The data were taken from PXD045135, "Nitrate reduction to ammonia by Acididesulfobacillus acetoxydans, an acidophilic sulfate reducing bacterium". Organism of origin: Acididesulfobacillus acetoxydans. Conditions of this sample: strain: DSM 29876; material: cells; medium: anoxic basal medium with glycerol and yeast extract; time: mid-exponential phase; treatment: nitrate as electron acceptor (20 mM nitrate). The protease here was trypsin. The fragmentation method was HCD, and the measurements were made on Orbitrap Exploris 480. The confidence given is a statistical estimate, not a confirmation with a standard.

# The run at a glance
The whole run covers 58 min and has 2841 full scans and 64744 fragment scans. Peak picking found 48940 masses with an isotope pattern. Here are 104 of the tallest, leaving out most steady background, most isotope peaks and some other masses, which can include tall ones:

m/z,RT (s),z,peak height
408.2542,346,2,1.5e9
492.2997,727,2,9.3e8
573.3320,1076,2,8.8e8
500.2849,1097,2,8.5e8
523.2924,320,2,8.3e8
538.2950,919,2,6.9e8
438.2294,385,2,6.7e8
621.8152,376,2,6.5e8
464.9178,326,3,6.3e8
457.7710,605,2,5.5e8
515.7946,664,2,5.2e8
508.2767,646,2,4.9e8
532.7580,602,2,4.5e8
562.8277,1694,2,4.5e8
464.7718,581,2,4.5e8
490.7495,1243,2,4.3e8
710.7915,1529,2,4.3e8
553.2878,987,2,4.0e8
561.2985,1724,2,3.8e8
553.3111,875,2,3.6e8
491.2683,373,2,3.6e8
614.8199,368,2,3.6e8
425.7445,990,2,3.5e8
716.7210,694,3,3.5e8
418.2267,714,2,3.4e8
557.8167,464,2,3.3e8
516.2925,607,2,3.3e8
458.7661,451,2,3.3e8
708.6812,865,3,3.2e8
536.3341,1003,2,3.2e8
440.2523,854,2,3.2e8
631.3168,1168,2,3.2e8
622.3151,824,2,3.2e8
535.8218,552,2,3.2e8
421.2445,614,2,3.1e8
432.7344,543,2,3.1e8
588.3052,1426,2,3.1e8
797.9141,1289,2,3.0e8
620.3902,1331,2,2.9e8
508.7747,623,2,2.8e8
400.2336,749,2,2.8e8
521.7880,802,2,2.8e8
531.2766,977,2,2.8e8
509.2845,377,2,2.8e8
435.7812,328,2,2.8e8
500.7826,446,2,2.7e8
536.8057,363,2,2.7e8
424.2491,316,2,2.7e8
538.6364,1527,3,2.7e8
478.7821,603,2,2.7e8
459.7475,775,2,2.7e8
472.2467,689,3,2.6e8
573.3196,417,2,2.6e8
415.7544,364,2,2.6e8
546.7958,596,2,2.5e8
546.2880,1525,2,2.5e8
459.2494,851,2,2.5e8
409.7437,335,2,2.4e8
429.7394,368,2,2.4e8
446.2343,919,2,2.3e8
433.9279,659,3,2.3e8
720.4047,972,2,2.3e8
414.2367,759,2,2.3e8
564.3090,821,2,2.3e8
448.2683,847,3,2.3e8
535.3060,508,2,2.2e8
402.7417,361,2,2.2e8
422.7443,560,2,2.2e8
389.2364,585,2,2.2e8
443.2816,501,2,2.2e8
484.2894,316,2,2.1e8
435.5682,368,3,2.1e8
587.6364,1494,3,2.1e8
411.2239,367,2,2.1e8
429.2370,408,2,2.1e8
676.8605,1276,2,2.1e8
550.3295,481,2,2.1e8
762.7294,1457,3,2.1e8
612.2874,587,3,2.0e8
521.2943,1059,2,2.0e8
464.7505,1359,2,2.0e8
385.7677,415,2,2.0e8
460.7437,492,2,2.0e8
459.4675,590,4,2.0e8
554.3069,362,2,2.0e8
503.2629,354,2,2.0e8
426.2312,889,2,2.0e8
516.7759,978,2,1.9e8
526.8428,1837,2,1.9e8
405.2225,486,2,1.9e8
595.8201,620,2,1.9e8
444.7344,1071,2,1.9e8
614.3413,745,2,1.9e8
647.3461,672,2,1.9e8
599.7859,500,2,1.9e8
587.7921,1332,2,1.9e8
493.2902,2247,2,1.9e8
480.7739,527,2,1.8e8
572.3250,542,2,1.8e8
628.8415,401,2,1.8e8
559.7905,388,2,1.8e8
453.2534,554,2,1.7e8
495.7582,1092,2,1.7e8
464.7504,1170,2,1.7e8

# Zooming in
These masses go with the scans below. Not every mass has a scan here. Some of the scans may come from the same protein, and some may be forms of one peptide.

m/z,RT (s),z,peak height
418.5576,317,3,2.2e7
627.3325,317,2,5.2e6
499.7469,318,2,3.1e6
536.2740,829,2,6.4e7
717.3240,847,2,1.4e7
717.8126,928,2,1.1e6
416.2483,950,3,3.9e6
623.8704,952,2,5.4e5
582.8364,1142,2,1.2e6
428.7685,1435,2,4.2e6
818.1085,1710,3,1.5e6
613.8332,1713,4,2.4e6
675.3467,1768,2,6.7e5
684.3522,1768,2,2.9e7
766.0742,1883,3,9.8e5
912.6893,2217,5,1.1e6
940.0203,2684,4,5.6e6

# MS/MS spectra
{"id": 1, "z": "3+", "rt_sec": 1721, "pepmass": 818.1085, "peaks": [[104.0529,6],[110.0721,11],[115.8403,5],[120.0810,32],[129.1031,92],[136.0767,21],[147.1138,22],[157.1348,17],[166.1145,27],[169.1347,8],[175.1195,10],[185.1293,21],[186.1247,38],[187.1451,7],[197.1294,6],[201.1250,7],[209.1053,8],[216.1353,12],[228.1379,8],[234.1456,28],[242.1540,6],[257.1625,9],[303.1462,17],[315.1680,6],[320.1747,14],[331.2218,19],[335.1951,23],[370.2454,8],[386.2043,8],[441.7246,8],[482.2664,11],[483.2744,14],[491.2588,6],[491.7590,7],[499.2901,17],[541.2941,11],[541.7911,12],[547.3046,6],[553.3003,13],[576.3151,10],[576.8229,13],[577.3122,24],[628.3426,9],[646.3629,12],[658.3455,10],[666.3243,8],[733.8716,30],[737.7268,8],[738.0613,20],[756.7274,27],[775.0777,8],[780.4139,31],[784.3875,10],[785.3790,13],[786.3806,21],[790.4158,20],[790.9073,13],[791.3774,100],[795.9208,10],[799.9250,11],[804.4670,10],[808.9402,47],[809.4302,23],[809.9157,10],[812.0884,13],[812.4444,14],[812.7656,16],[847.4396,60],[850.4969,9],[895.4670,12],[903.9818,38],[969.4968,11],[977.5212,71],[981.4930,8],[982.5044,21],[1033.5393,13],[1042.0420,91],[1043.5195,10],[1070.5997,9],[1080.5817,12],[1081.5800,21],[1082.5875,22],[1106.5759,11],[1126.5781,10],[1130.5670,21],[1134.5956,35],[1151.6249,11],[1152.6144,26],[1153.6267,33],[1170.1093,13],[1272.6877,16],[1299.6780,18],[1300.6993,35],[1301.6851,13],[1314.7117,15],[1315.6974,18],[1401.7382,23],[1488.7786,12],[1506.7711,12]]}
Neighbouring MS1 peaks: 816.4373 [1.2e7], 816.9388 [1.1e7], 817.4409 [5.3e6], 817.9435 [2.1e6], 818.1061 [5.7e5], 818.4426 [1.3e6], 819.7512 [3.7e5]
Peak labels: 175.1195 = y1 +R | 331.2218 = y2 +R | 166.1145 = y2++ | 547.3046 = y4 +TD | 733.8716 = y13++ | 790.4158 = y14++ +L | 847.4396 = y15++ +N | 903.9818 = y16++ +I | 977.5212 = y17++ +F | 1042.0420 = y18++ +E | 737.7268 = y19+++ +K | 1134.5956 = y20++ +G | 1170.1093 = y21++ +A | 780.4139 = y21+++ | 185.1293 = b2 +IA | 242.1540 = b3 +G | 370.2454 = b4 +K | 499.2901 = b5 +E | 646.3629 = b6 +F | 895.4670 = y16-NH3++ | 482.2664 = b5-NH3 | 628.3426 = b6-H2O | 315.1680 = b6-NH3++ | 157.1348 = a2 | 257.1625 = AGK internal | 386.2043 = AGKE internal | 120.0810 = imm F | 136.0767 = imm Y | 738.0613 = y19+++ 13C
Call: IAGKEFINLSSNNYLGLATDRR
Chance of being right: 99%

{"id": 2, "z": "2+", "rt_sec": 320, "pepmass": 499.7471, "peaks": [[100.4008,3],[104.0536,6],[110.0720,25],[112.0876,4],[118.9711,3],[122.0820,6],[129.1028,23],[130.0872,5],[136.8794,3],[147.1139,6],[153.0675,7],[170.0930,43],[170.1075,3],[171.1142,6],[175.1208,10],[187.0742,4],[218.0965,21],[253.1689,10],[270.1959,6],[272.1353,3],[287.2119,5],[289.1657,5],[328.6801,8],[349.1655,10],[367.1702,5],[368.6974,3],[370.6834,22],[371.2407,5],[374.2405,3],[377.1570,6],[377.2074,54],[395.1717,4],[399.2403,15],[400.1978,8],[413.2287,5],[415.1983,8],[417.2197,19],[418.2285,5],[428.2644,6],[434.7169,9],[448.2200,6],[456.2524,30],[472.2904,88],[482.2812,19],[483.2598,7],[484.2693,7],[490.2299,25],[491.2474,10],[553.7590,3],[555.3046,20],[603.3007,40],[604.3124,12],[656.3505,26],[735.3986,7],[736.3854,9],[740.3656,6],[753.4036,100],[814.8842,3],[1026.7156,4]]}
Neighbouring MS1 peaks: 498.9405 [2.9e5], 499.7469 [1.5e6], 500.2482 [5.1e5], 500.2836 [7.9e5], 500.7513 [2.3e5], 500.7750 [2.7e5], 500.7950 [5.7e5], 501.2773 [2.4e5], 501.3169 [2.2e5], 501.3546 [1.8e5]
Peak labels: 175.1208 = y1 +R | 413.2287 = y3 +HT | 484.2693 = y4 +A | 555.3046 = y5 +A | 656.3505 = y6 +T | 328.6801 = y6++ | 753.4036 = y7 +P | 377.2074 = y7++ | 735.3986 = y7-H2O | 736.3854 = y7-NH3 | 368.6974 = y7-NH3++ | 218.0965 = a2 | 104.0536 = imm M | 110.0720 = imm H | 112.0876 = imm R-NH3
Call: NMPTAAHTR
Chance of being right: 99%

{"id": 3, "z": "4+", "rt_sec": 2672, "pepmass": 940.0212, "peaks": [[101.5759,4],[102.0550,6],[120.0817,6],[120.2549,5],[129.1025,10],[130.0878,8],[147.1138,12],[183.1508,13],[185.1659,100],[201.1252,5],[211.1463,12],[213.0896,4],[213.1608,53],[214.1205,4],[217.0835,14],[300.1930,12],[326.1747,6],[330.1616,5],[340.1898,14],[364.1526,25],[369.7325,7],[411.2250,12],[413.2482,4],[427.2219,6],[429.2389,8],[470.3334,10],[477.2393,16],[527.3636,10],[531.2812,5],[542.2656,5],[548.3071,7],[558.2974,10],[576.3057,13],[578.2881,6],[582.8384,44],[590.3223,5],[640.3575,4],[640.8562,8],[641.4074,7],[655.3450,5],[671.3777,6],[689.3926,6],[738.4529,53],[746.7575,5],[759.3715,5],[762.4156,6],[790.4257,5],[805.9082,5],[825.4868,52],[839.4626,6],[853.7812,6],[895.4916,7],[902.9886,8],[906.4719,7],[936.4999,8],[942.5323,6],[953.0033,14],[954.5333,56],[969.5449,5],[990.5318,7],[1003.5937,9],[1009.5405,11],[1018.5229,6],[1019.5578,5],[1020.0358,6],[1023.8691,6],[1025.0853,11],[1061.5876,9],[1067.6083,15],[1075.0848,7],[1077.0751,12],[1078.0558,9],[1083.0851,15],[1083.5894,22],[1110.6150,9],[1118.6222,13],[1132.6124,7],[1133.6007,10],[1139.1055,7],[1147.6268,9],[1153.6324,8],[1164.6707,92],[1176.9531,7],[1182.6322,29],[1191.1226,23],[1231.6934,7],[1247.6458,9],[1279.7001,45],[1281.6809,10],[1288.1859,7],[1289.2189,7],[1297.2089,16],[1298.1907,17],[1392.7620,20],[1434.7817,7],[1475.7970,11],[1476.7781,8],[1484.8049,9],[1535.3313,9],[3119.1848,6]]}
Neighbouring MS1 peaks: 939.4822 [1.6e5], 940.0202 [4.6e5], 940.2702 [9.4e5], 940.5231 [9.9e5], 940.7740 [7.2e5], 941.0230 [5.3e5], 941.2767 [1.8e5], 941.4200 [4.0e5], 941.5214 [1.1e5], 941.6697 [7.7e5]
Peak labels: 147.1138 = y1 +K | 470.3334 = y4 +PLI | 527.3636 = y5 +G | 641.4074 = y6 +N | 738.4529 = y7 +P | 369.7325 = y7++ | 825.4868 = y8 +S | 413.2482 = y8++ | 954.5333 = y9 +E | 1067.6083 = y10 +L | 1164.6707 = y11 +P | 582.8384 = y11++ | 1279.7001 = y12 +D | 640.3575 = y12++ | 1392.7620 = y13 +I | 213.1608 = b2 +VL | 300.1930 = b3 +S | 429.2389 = b4 +E | 576.3057 = b5 +F | 689.3926 = b6 +L | 790.4257 = b7 +T | 1118.6222 = b10 +TNL | 1247.6458 = b11 +E | 1133.6007 = b20++ | 1297.2089 = b23++ +VID | 129.1025 = y1-H2O | 130.0878 = y1-NH3 | 936.4999 = y9-H2O | 1147.6268 = y11-NH3 | 1025.0853 = y19-H2O++ | 1475.7970 = y27-NH3++ | 411.2250 = b4-H2O | 558.2974 = b5-H2O | 671.3777 = b6-H2O | 1288.1859 = b23-H2O++ | 185.1659 = a2 | 183.1508 = PL-CO internal | 201.1252 = LS internal | 211.1463 = PL internal | 213.0896 = DP internal | 214.1205 = NV internal | 217.0835 = SE internal | 326.1747 = IDP internal | 340.1898 = PLE internal | 364.1526 = SEF internal | 427.2219 = PLES internal | 477.2393 = LSEF internal | 102.0550 = imm E | 120.0817 = imm F
Call: VLSEFLTTNLEDLKSKGLYNVIDPLESPNGPLIK
Chance of being right: 99%

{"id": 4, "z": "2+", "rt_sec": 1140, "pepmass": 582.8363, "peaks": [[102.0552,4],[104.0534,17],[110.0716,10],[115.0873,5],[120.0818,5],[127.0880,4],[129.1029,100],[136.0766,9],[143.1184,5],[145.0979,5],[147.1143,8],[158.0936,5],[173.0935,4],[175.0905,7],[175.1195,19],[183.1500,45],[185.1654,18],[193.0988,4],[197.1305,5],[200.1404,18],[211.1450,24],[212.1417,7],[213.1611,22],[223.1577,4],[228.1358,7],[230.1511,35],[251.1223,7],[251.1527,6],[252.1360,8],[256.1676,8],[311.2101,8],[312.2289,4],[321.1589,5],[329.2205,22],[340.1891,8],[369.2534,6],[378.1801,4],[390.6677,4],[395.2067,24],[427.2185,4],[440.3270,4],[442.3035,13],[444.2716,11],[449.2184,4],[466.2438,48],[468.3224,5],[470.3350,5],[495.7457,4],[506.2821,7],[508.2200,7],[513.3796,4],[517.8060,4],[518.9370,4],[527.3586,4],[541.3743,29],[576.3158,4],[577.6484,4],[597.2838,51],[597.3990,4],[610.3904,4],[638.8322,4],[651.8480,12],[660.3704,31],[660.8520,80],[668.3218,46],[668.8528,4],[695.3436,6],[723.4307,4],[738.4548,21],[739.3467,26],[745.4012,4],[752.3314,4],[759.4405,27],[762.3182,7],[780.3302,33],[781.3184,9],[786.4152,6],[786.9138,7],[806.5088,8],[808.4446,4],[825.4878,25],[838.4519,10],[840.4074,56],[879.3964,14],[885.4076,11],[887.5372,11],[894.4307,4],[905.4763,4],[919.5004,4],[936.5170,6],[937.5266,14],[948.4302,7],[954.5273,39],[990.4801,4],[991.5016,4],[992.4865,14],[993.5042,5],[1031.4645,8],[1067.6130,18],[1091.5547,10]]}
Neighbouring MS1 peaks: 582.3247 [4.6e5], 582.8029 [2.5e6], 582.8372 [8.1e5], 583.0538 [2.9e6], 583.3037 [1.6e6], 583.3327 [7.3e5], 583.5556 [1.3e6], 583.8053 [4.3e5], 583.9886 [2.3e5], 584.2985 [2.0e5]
Against scan 3, this peptide measures about 2592.40 Da lighter. The peaks in common include that scan's y1, y4, y5, y7, y8, y9 and y10.
Peak labels: 147.1143 = y1 +K | 470.3350 = y4 +PLI | 527.3586 = y5 +G | 738.4548 = y7 +PN | 825.4878 = y8 +S | 954.5273 = y9 +E | 1067.6130 = y10 +L | 211.1450 = b2 +PL | 340.1891 = b3 +E | 427.2185 = b4 +S | 695.3436 = b7 +PNG | 905.4763 = b9 +PL | 129.1029 = y1-H2O | 936.5170 = y9-H2O | 183.1500 = a2 | 102.0552 = imm E
Call: PLESPNGPLIK
Chance of being right: 99%

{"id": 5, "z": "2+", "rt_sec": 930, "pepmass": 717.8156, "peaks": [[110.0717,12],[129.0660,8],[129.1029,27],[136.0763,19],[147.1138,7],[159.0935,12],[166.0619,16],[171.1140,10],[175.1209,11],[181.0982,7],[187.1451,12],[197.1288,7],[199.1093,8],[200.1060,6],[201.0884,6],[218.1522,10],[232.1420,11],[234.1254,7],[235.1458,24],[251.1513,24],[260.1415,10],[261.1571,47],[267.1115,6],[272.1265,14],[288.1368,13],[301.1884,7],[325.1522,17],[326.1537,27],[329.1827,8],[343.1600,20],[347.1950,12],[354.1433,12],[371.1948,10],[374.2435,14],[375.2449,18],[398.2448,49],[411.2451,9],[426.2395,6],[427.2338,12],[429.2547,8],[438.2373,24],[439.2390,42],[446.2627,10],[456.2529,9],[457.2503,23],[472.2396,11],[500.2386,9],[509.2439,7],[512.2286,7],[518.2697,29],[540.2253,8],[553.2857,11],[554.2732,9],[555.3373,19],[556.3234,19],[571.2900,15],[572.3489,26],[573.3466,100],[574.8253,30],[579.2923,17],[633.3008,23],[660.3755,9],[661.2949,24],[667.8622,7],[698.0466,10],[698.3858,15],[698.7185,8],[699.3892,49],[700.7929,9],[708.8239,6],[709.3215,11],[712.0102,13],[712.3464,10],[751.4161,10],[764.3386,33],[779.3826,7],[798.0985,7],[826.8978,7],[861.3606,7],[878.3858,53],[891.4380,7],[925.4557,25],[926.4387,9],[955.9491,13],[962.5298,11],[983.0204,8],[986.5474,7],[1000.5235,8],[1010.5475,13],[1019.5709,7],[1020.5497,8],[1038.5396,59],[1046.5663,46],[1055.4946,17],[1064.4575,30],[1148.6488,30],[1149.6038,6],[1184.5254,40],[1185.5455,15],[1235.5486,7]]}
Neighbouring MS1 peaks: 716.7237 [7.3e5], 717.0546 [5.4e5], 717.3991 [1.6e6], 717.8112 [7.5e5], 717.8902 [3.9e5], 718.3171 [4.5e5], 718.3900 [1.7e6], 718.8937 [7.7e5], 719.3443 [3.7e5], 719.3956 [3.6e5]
Peak labels: 175.1209 = y1 +R | 232.1420 = y2 +G | 518.2697 = y5 +GTQ | 633.3008 = y6 +N[Deamidated] | 764.3386 = y7 +M | 878.3858 = y8 +N | 1064.4575 = y9 +W | 1235.5486 = y11 +GN | 129.0660 = b2 +AG | 200.1060 = b3 +A | 861.3606 = y8-NH3 | 354.1433 = b5-NH3 | 540.2253 = b6-NH3 | 708.8239 = parent-H2O++ | 159.0935 = imm W | 709.3215 = parent-H2O++ 13C
Call: AGAGNWNMN[Deamidated]GTQGR
Chance of being right: 90%

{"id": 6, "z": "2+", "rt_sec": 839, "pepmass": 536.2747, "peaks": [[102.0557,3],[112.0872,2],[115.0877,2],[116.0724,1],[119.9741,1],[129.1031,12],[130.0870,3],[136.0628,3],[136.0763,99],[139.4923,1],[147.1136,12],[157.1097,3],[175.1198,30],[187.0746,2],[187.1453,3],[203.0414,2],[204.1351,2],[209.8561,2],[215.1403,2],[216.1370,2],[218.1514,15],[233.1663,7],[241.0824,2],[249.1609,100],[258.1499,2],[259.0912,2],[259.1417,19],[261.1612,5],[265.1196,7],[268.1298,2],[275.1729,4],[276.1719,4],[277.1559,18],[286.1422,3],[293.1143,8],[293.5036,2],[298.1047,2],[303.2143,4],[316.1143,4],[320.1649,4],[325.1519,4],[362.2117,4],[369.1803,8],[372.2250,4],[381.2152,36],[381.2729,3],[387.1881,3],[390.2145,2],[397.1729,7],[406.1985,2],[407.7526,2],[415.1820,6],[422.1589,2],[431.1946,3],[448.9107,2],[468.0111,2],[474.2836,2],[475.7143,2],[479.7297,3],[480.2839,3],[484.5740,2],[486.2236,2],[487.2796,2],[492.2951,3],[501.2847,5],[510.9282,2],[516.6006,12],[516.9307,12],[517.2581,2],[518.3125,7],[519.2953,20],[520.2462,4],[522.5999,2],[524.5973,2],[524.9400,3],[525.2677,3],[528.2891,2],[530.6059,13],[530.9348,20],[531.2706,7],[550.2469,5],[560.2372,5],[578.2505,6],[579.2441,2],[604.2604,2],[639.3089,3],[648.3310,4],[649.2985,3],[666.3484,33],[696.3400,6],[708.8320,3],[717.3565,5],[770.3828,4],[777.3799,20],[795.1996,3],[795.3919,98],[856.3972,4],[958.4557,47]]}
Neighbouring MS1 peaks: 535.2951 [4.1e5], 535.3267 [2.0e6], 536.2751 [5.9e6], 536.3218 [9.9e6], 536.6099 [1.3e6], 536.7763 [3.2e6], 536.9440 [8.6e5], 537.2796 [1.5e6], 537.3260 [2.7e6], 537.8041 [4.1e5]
Peak labels: 147.1136 = y1 +K | 218.1514 = y2 +A | 381.2152 = y3 +Y | 480.2839 = y4 +V | 666.3484 = y6 +EG | 795.3919 = y7 +E | 958.4557 = y8 +Y | 479.7297 = y8++ | 277.1559 = b2 +LY | 406.1985 = b3 +E | 129.1031 = y1-H2O | 130.0870 = y1-NH3 | 777.3799 = y7-H2O | 249.1609 = a2 | 241.0824 = EE-H2O internal | 259.0912 = EE internal | 265.1196 = YE-CO internal | 268.1298 = EGV-H2O internal | 286.1422 = EGV internal | 293.1143 = YE internal | 298.1047 = EEG-H2O internal | 316.1143 = EEG internal | 415.1820 = EEGV internal | 422.1589 = YEE internal | 102.0557 = imm E | 136.0763 = imm Y
Call: LYEEGVYAK
Chance of being right: 99%

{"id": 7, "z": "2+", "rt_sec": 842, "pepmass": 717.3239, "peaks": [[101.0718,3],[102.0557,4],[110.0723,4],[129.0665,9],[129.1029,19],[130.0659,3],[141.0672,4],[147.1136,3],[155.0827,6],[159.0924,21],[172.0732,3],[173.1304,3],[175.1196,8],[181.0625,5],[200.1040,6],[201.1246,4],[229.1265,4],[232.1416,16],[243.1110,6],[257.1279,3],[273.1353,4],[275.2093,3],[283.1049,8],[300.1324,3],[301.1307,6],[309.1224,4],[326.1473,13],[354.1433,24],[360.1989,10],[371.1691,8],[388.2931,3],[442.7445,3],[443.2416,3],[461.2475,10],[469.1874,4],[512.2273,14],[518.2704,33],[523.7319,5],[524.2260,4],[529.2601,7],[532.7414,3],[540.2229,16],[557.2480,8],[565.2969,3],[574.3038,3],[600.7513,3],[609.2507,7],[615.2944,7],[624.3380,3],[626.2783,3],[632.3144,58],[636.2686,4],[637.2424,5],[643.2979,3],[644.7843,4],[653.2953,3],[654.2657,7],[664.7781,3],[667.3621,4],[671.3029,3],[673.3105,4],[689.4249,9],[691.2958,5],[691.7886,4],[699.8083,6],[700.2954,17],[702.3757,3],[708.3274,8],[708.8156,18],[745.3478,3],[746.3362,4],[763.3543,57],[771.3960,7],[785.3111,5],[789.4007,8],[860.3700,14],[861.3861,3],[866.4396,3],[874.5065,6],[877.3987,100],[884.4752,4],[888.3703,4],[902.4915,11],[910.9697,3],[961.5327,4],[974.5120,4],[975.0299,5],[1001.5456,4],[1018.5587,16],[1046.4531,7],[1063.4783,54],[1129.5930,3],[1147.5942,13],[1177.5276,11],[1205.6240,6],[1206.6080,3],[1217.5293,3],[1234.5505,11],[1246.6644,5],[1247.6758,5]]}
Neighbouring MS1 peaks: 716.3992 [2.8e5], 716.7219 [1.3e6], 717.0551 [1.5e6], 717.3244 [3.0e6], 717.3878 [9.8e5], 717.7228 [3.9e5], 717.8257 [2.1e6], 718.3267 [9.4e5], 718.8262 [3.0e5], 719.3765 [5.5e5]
Against scan 5, the neutral mass is about 0.98 Da lighter. The peaks in common include scan 5's b2, b3, y1, y2 and y5. Shifted by that mass: that scan's y6 to 632.3144, y7 to 763.3543, y8 to 877.3987, y9 to 1063.4783, y11 to 1234.5505.
Peak labels: 175.1196 = y1 +R | 232.1416 = y2 +G | 360.1989 = y3 +Q | 461.2475 = y4 +T | 518.2704 = y5 +G | 632.3144 = y6 +N | 763.3543 = y7 +M | 877.3987 = y8 +N | 1063.4783 = y9 +W | 1177.5276 = y10 +N | 1234.5505 = y11 +G | 653.2953 = y12++ +A | 129.0665 = b2 +AG | 200.1040 = b3 +A | 257.1279 = b4 +G | 371.1691 = b5 +N | 557.2480 = b6 +W | 443.2416 = y4-H2O | 745.3478 = y7-H2O | 746.3362 = y7-NH3 | 860.3700 = y8-NH3 | 1046.4531 = y9-NH3 | 523.7319 = y9-NH3++ | 644.7843 = y12-NH3++ | 354.1433 = b5-NH3 | 540.2229 = b6-NH3 | 654.2657 = b7-NH3 | 785.3111 = b8-NH3 | 101.0718 = a2 | 708.8156 = parent-NH3++ | 172.0732 = GN internal | 243.1110 = AGN internal | 273.1353 = NW-CO internal | 300.1324 = GAGN internal | 301.1307 = NW internal | 159.0924 = imm W
Call: AGAGNWNMNGTQGR
Chance of being right: 99%
Further peaks fit a co-eluting peptide: VTKEETTIVEGSGQTAEIKK/3 at m/z 716.72, with 147.1136 = y1 | 201.1246 = b2 | 275.2093 = y2 | 388.2931 = y3 | 689.4249 = y6 | 789.4007 = b7 | 874.5065 = y8 | 902.4915 = b8 | 961.5327 = y9 | 1018.5587 = y10 | 1147.5942 = y11 | 1246.6644 = y12

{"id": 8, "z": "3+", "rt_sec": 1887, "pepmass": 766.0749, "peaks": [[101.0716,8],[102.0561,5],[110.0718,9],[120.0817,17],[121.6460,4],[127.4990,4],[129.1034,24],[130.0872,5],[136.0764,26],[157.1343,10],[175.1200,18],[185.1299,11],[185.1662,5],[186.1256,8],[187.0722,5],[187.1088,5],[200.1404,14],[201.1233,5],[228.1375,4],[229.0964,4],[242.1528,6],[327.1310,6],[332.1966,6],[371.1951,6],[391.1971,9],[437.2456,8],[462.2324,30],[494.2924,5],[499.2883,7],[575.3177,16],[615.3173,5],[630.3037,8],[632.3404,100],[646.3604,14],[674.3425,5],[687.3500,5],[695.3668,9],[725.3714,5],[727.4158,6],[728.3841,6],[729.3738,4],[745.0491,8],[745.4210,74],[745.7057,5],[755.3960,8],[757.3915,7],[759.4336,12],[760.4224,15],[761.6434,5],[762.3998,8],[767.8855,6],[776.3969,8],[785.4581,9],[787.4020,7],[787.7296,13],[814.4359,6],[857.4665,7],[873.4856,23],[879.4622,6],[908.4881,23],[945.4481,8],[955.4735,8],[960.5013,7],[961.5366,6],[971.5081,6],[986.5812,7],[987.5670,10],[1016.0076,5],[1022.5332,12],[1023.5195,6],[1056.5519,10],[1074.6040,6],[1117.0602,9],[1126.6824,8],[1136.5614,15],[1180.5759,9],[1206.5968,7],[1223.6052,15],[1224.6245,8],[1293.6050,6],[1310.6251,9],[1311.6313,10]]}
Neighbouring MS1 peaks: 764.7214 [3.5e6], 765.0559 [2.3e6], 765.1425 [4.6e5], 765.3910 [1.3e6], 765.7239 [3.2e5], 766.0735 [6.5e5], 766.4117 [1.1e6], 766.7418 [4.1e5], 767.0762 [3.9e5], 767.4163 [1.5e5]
Compared with scan 1, the neutral mass is about 156.10 Da lighter. The peaks in common include that scan's b2, b3, b5, b6 and y1. Shifted by that mass, divided by the ion's charge: scan 1's y4 to 391.1971 (y3 here), y20++ to 1056.5519 (y19++ here).
Peak labels: 175.1200 = y1 +R | 391.1971 = y3 +TD | 462.2324 = y4 +A | 575.3177 = y5 +L | 632.3404 = y6 +G | 745.4210 = y7 +L | 908.4881 = y8 +Y | 1022.5332 = y9 +N | 1136.5614 = y10 +N | 1223.6052 = y11 +S | 1310.6251 = y12 +S | 1056.5519 = y19++ | 185.1299 = b2 +IA | 242.1528 = b3 +G | 499.2883 = b5 +KE | 646.3604 = b6 +F | 759.4336 = b7 +I | 873.4856 = b8 +N | 437.2456 = b8++ | 986.5812 = b9 +L | 776.3969 = b14++ | 615.3173 = y6-NH3 | 727.4158 = y7-H2O | 728.3841 = y7-NH3 | 1206.5968 = y11-NH3 | 1293.6050 = y12-NH3 | 955.4735 = y17-NH3++ | 767.8855 = b14-NH3++ | 157.1343 = a2 | 186.1256 = GK internal | 200.1404 = IN-CO internal | 201.1233 = LS internal | 228.1375 = IN internal | 229.0964 = NN internal | 102.0561 = imm E | 120.0817 = imm F | 136.0764 = imm Y | 1311.6313 = y12 13C
Call: IAGKEFINLSSNNYLGLATDR
Chance of being right: 99%

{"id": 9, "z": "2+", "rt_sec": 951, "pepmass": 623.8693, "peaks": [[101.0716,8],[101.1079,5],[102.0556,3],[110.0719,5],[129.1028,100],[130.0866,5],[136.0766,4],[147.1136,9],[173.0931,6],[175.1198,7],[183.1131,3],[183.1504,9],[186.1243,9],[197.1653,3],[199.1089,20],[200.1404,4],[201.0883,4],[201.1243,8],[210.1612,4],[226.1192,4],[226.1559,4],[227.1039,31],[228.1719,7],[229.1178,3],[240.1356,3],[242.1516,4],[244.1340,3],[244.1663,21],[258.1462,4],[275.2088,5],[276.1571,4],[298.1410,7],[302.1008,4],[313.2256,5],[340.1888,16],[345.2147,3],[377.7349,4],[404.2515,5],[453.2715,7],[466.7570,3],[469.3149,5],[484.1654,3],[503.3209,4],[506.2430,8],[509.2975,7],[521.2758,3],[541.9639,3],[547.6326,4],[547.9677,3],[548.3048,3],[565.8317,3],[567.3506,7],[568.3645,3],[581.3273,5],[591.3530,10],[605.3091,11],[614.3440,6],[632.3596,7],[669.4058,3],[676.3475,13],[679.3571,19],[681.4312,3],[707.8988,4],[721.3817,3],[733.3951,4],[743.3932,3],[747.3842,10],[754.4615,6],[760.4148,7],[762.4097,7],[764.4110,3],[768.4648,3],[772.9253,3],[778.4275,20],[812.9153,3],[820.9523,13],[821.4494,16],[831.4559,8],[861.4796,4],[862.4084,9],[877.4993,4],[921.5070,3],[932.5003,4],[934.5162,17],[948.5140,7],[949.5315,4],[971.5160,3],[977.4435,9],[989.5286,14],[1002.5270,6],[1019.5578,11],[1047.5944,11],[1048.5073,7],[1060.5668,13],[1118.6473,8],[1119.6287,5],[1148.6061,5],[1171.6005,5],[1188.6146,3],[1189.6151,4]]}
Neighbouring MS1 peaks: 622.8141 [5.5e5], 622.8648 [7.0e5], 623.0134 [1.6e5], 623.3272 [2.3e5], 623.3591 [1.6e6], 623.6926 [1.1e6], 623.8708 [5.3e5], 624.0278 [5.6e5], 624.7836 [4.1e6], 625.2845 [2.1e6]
Peak labels: 175.1198 = y1 +R | 679.3571 = y7 | 778.4275 = y8 +V | 877.4993 = y9 +V | 934.5162 = y10 +G | 1047.5944 = y11 +L | 1118.6473 = y12 +A | 200.1404 = b2 +KA | 313.2256 = b3 +L | 469.3149 = b5 +GV | 605.3091 = y6-NH3 | 183.1131 = b2-NH3 | 101.1079 = a1 | 136.0766 = imm Y
Call: KALGVVGGYVAGR
Chance of being right: 99%

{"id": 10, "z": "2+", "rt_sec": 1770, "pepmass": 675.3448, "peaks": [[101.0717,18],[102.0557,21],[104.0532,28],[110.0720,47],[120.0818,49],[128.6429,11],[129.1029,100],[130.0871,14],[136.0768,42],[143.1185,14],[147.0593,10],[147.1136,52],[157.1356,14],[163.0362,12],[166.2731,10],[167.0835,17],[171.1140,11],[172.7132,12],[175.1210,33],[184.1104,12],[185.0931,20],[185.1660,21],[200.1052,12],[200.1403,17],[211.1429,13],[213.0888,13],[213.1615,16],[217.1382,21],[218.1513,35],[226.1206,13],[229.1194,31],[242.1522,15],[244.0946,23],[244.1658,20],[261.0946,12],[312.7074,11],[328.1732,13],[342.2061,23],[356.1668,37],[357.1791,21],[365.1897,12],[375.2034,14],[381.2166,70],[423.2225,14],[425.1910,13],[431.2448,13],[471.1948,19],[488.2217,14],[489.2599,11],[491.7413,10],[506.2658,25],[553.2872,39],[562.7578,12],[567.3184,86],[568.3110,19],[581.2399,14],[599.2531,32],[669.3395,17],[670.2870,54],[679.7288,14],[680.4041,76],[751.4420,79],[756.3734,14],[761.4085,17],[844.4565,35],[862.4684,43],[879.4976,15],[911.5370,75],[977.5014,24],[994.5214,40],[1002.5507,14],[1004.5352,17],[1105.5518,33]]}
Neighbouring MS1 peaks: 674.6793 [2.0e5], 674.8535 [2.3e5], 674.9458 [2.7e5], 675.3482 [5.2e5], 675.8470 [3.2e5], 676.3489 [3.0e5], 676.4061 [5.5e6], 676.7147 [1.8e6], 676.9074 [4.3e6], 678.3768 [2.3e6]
Peak labels: 147.1136 = y1 +K | 218.1513 = y2 +A | 381.2166 = y3 +Y | 567.3184 = y5 +SV | 680.4041 = y6 +L | 751.4420 = y7 +A | 879.4976 = y8 +Q | 994.5214 = y9 +D | 356.1668 = b3 +[Glu->pyro-Glu]-EML | 471.1948 = b4 +D | 599.2531 = b5 +Q | 670.2870 = b6 +A | 129.1029 = y1-H2O | 130.0871 = y1-NH3 | 200.1403 = y2-H2O | 862.4684 = y8-NH3 | 431.2448 = y8-H2O++ | 977.5014 = y9-NH3 | 489.2599 = y9-NH3++ | 581.2399 = b5-H2O | 328.1732 = a3 | 200.1052 = QA internal | 229.1194 = LD internal | 244.0946 = DQ internal | 357.1791 = LDQ internal | 488.2217 = MLDQ internal | 101.0717 = imm Q | 102.0557 = imm E | 104.0532 = imm M | 136.0768 = imm Y
Call: [Glu->pyro-Glu]-EMLDQALSVYAK
Chance of being right: 75%

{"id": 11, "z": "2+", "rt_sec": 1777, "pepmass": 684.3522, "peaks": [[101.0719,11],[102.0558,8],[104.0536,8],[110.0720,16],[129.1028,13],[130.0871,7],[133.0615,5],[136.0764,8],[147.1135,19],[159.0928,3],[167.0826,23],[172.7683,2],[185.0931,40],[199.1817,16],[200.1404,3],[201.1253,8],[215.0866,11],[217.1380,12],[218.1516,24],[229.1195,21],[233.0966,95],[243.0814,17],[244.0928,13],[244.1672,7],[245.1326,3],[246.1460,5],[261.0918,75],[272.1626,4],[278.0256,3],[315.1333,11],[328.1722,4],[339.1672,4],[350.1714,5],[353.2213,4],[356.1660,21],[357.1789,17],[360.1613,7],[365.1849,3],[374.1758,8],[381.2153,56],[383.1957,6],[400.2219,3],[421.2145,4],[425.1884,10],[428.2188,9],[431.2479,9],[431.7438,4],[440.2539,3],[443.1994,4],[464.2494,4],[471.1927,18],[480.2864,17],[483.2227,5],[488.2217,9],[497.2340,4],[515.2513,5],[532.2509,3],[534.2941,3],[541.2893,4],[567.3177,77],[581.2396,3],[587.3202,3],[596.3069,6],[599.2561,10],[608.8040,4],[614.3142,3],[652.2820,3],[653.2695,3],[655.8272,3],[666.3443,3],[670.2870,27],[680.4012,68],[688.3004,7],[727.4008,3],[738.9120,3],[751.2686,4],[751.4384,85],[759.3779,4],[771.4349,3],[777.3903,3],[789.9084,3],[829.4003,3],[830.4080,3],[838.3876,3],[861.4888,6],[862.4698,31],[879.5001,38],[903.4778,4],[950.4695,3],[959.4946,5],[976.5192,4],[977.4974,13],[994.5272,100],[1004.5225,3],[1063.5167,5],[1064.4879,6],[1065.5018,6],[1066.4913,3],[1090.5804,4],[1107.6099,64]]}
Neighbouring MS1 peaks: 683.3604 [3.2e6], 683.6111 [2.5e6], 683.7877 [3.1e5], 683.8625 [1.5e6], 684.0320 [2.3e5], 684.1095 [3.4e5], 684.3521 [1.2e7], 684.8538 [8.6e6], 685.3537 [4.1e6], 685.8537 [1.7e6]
Peak labels: 147.1135 = y1 +K | 218.1516 = y2 +A | 381.2153 = y3 +Y | 480.2864 = y4 +V | 567.3177 = y5 +S | 680.4012 = y6 +L | 751.4384 = y7 +A | 879.5001 = y8 +Q | 440.2539 = y8++ | 994.5272 = y9 +D | 1107.6099 = y10 +L | 261.0918 = b2 +EM | 374.1758 = b3 +L | 688.3004 = b6 +DQA | 129.1028 = y1-H2O | 130.0871 = y1-NH3 | 200.1404 = y2-H2O | 201.1253 = y2-NH3 | 861.4888 = y8-H2O | 862.4698 = y8-NH3 | 431.2479 = y8-H2O++ | 431.7438 = y8-NH3++ | 976.5192 = y9-H2O | 977.4974 = y9-NH3 | 1090.5804 = y10-NH3 | 243.0814 = b2-H2O | 356.1660 = b3-H2O | 471.1927 = b4-H2O | 599.2561 = b5-H2O | 670.2870 = b6-H2O | 102.0558 = a1 | 233.0966 = a2 | 217.1380 = ML-CO internal | 229.1195 = LD internal | 244.0928 = DQ internal | 245.1326 = ML internal | 272.1626 = ALS internal | 315.1333 = DQA internal | 350.1714 = SVY internal | 357.1789 = LDQ internal | 360.1613 = MLD internal | 400.2219 = QALS internal | 428.2188 = LDQA internal | 488.2217 = MLDQ internal | 101.0719 = imm Q | 104.0536 = imm M | 136.0764 = imm Y
Call: EMLDQALSVYAK
Chance of being right: 99%

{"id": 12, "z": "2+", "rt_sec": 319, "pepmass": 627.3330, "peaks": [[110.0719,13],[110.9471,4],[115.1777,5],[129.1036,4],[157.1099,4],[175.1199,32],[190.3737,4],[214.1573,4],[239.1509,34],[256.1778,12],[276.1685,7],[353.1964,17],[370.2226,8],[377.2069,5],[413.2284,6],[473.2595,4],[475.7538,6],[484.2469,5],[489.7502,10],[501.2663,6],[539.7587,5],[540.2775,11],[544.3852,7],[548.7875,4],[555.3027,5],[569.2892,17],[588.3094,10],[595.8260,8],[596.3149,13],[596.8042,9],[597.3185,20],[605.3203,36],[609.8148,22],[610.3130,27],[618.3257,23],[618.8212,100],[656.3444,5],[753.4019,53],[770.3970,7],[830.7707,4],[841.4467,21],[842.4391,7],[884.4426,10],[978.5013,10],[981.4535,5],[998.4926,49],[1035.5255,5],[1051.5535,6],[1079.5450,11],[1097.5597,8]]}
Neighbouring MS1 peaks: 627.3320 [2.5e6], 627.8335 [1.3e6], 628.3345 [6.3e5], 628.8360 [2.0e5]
Relative to scan 2, the neutral mass is about 255.17 Da heavier. Shared peaks include that scan's y1, y3, y5, y6, y7 and y7++.
Peak labels: 175.1199 = y1 +R | 276.1685 = y2 +T | 413.2284 = y3 +H | 555.3027 = y5 +AA | 656.3444 = y6 +T | 753.4019 = y7 +P | 377.2069 = y7++ | 884.4426 = y8 +M | 998.4926 = y9 +N | 256.1778 = b2 +VR | 370.2226 = b3 +N | 501.2663 = b4 +M | 770.3970 = b7 +PTA | 841.4467 = b8 +A | 978.5013 = b9 +H | 489.7502 = b9++ | 1079.5450 = b10 +T | 540.2775 = b10++ | 157.1099 = y1-H2O | 981.4535 = y9-NH3 | 569.2892 = y10-NH3++ | 239.1509 = b2-NH3 | 353.1964 = b3-NH3 | 1051.5535 = a10 | 618.3257 = parent-H2O++ | 618.8212 = parent-NH3++ | 110.0719 = imm H
Call: VRNMPTAAHTR
Chance of being right: 99%

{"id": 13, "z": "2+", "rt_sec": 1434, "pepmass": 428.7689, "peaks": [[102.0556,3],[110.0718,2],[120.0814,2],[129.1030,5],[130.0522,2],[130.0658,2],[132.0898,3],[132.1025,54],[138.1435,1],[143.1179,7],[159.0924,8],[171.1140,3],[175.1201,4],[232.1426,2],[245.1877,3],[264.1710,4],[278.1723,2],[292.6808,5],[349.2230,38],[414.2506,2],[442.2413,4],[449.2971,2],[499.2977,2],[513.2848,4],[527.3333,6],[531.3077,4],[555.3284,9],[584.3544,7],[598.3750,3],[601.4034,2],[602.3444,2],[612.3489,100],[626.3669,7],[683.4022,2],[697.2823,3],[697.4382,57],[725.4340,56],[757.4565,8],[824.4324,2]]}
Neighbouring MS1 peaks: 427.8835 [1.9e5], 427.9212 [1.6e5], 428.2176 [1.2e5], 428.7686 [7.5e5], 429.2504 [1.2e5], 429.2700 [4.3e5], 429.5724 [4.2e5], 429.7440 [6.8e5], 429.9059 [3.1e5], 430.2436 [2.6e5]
Peak labels: 132.1025 = y1 +L | 245.1877 = y2 +I | 757.4565 = y7 | 442.2413 = b4 | 555.3284 = b5 +L | 612.3489 = b6 +G | 725.4340 = b7 +I | 129.1030 = a2 | 414.2506 = a4 | 527.3333 = a5 | 584.3544 = a6 | 697.4382 = a7 | 143.1179 = LG-CO internal | 171.1140 = LG internal | 102.0556 = imm E
Call: VGRELGIL
Chance of being right: 99%

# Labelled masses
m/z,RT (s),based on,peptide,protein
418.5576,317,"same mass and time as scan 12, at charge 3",VRNMPTAAHTR,8-amino-7-oxononanoate synthase (A0A8S0W2I6)
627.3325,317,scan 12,VRNMPTAAHTR,8-amino-7-oxononanoate synthase (A0A8S0W2I6)
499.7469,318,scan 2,NMPTAAHTR,8-amino-7-oxononanoate synthase (A0A8S0W2I6)
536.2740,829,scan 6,LYEEGVYAK,8-amino-7-oxononanoate synthase (A0A8S0W2I6)
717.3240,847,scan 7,AGAGNWNMNGTQGR,CRISPR type III-associated RAMP protein Cmr6 (A0A8S0X0X0)
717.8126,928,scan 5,AGAGNWNMN[Deamidated]GTQGR,CRISPR type III-associated RAMP protein Cmr6 (A0A8S0X0X0)
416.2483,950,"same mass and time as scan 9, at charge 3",KALGVVGGYVAGR,8-amino-7-oxononanoate synthase (A0A8S0W2I6)
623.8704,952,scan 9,KALGVVGGYVAGR,8-amino-7-oxononanoate synthase (A0A8S0W2I6)
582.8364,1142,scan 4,PLESPNGPLIK,8-amino-7-oxononanoate synthase (A0A8S0W2I6)
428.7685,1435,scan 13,VGRELGIL,8-amino-7-oxononanoate synthase (A0A8S0W2I6)
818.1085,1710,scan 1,IAGKEFINLSSNNYLGLATDRR,8-amino-7-oxononanoate synthase (A0A8S0W2I6)
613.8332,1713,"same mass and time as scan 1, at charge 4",IAGKEFINLSSNNYLGLATDRR,8-amino-7-oxononanoate synthase (A0A8S0W2I6)
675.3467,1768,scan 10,[Glu->pyro-Glu]-EMLDQALSVYAK (uncertain),"8-amino-7-oxononanoate synthase (A0A8S0W2I6), if the peptide is right"
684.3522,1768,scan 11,EMLDQALSVYAK,8-amino-7-oxononanoate synthase (A0A8S0W2I6)
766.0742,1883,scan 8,IAGKEFINLSSNNYLGLATDR,8-amino-7-oxononanoate synthase (A0A8S0W2I6)
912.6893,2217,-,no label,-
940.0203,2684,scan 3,VLSEFLTTNLEDLKSKGLYNVIDPLESPNGPLIK,8-amino-7-oxononanoate synthase (A0A8S0W2I6)

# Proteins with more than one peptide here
- Scans 1, 2, 3, 4, 6, 8, 9, 11, 12 and 13: 10 peptides of 8-amino-7-oxononanoate synthase (DEACI_1361, A0A8S0W2I6). These scans cover residues 5-60, 244-256, 344-352 and 366-396 of its 396 residues. Scan 10 may belong here too.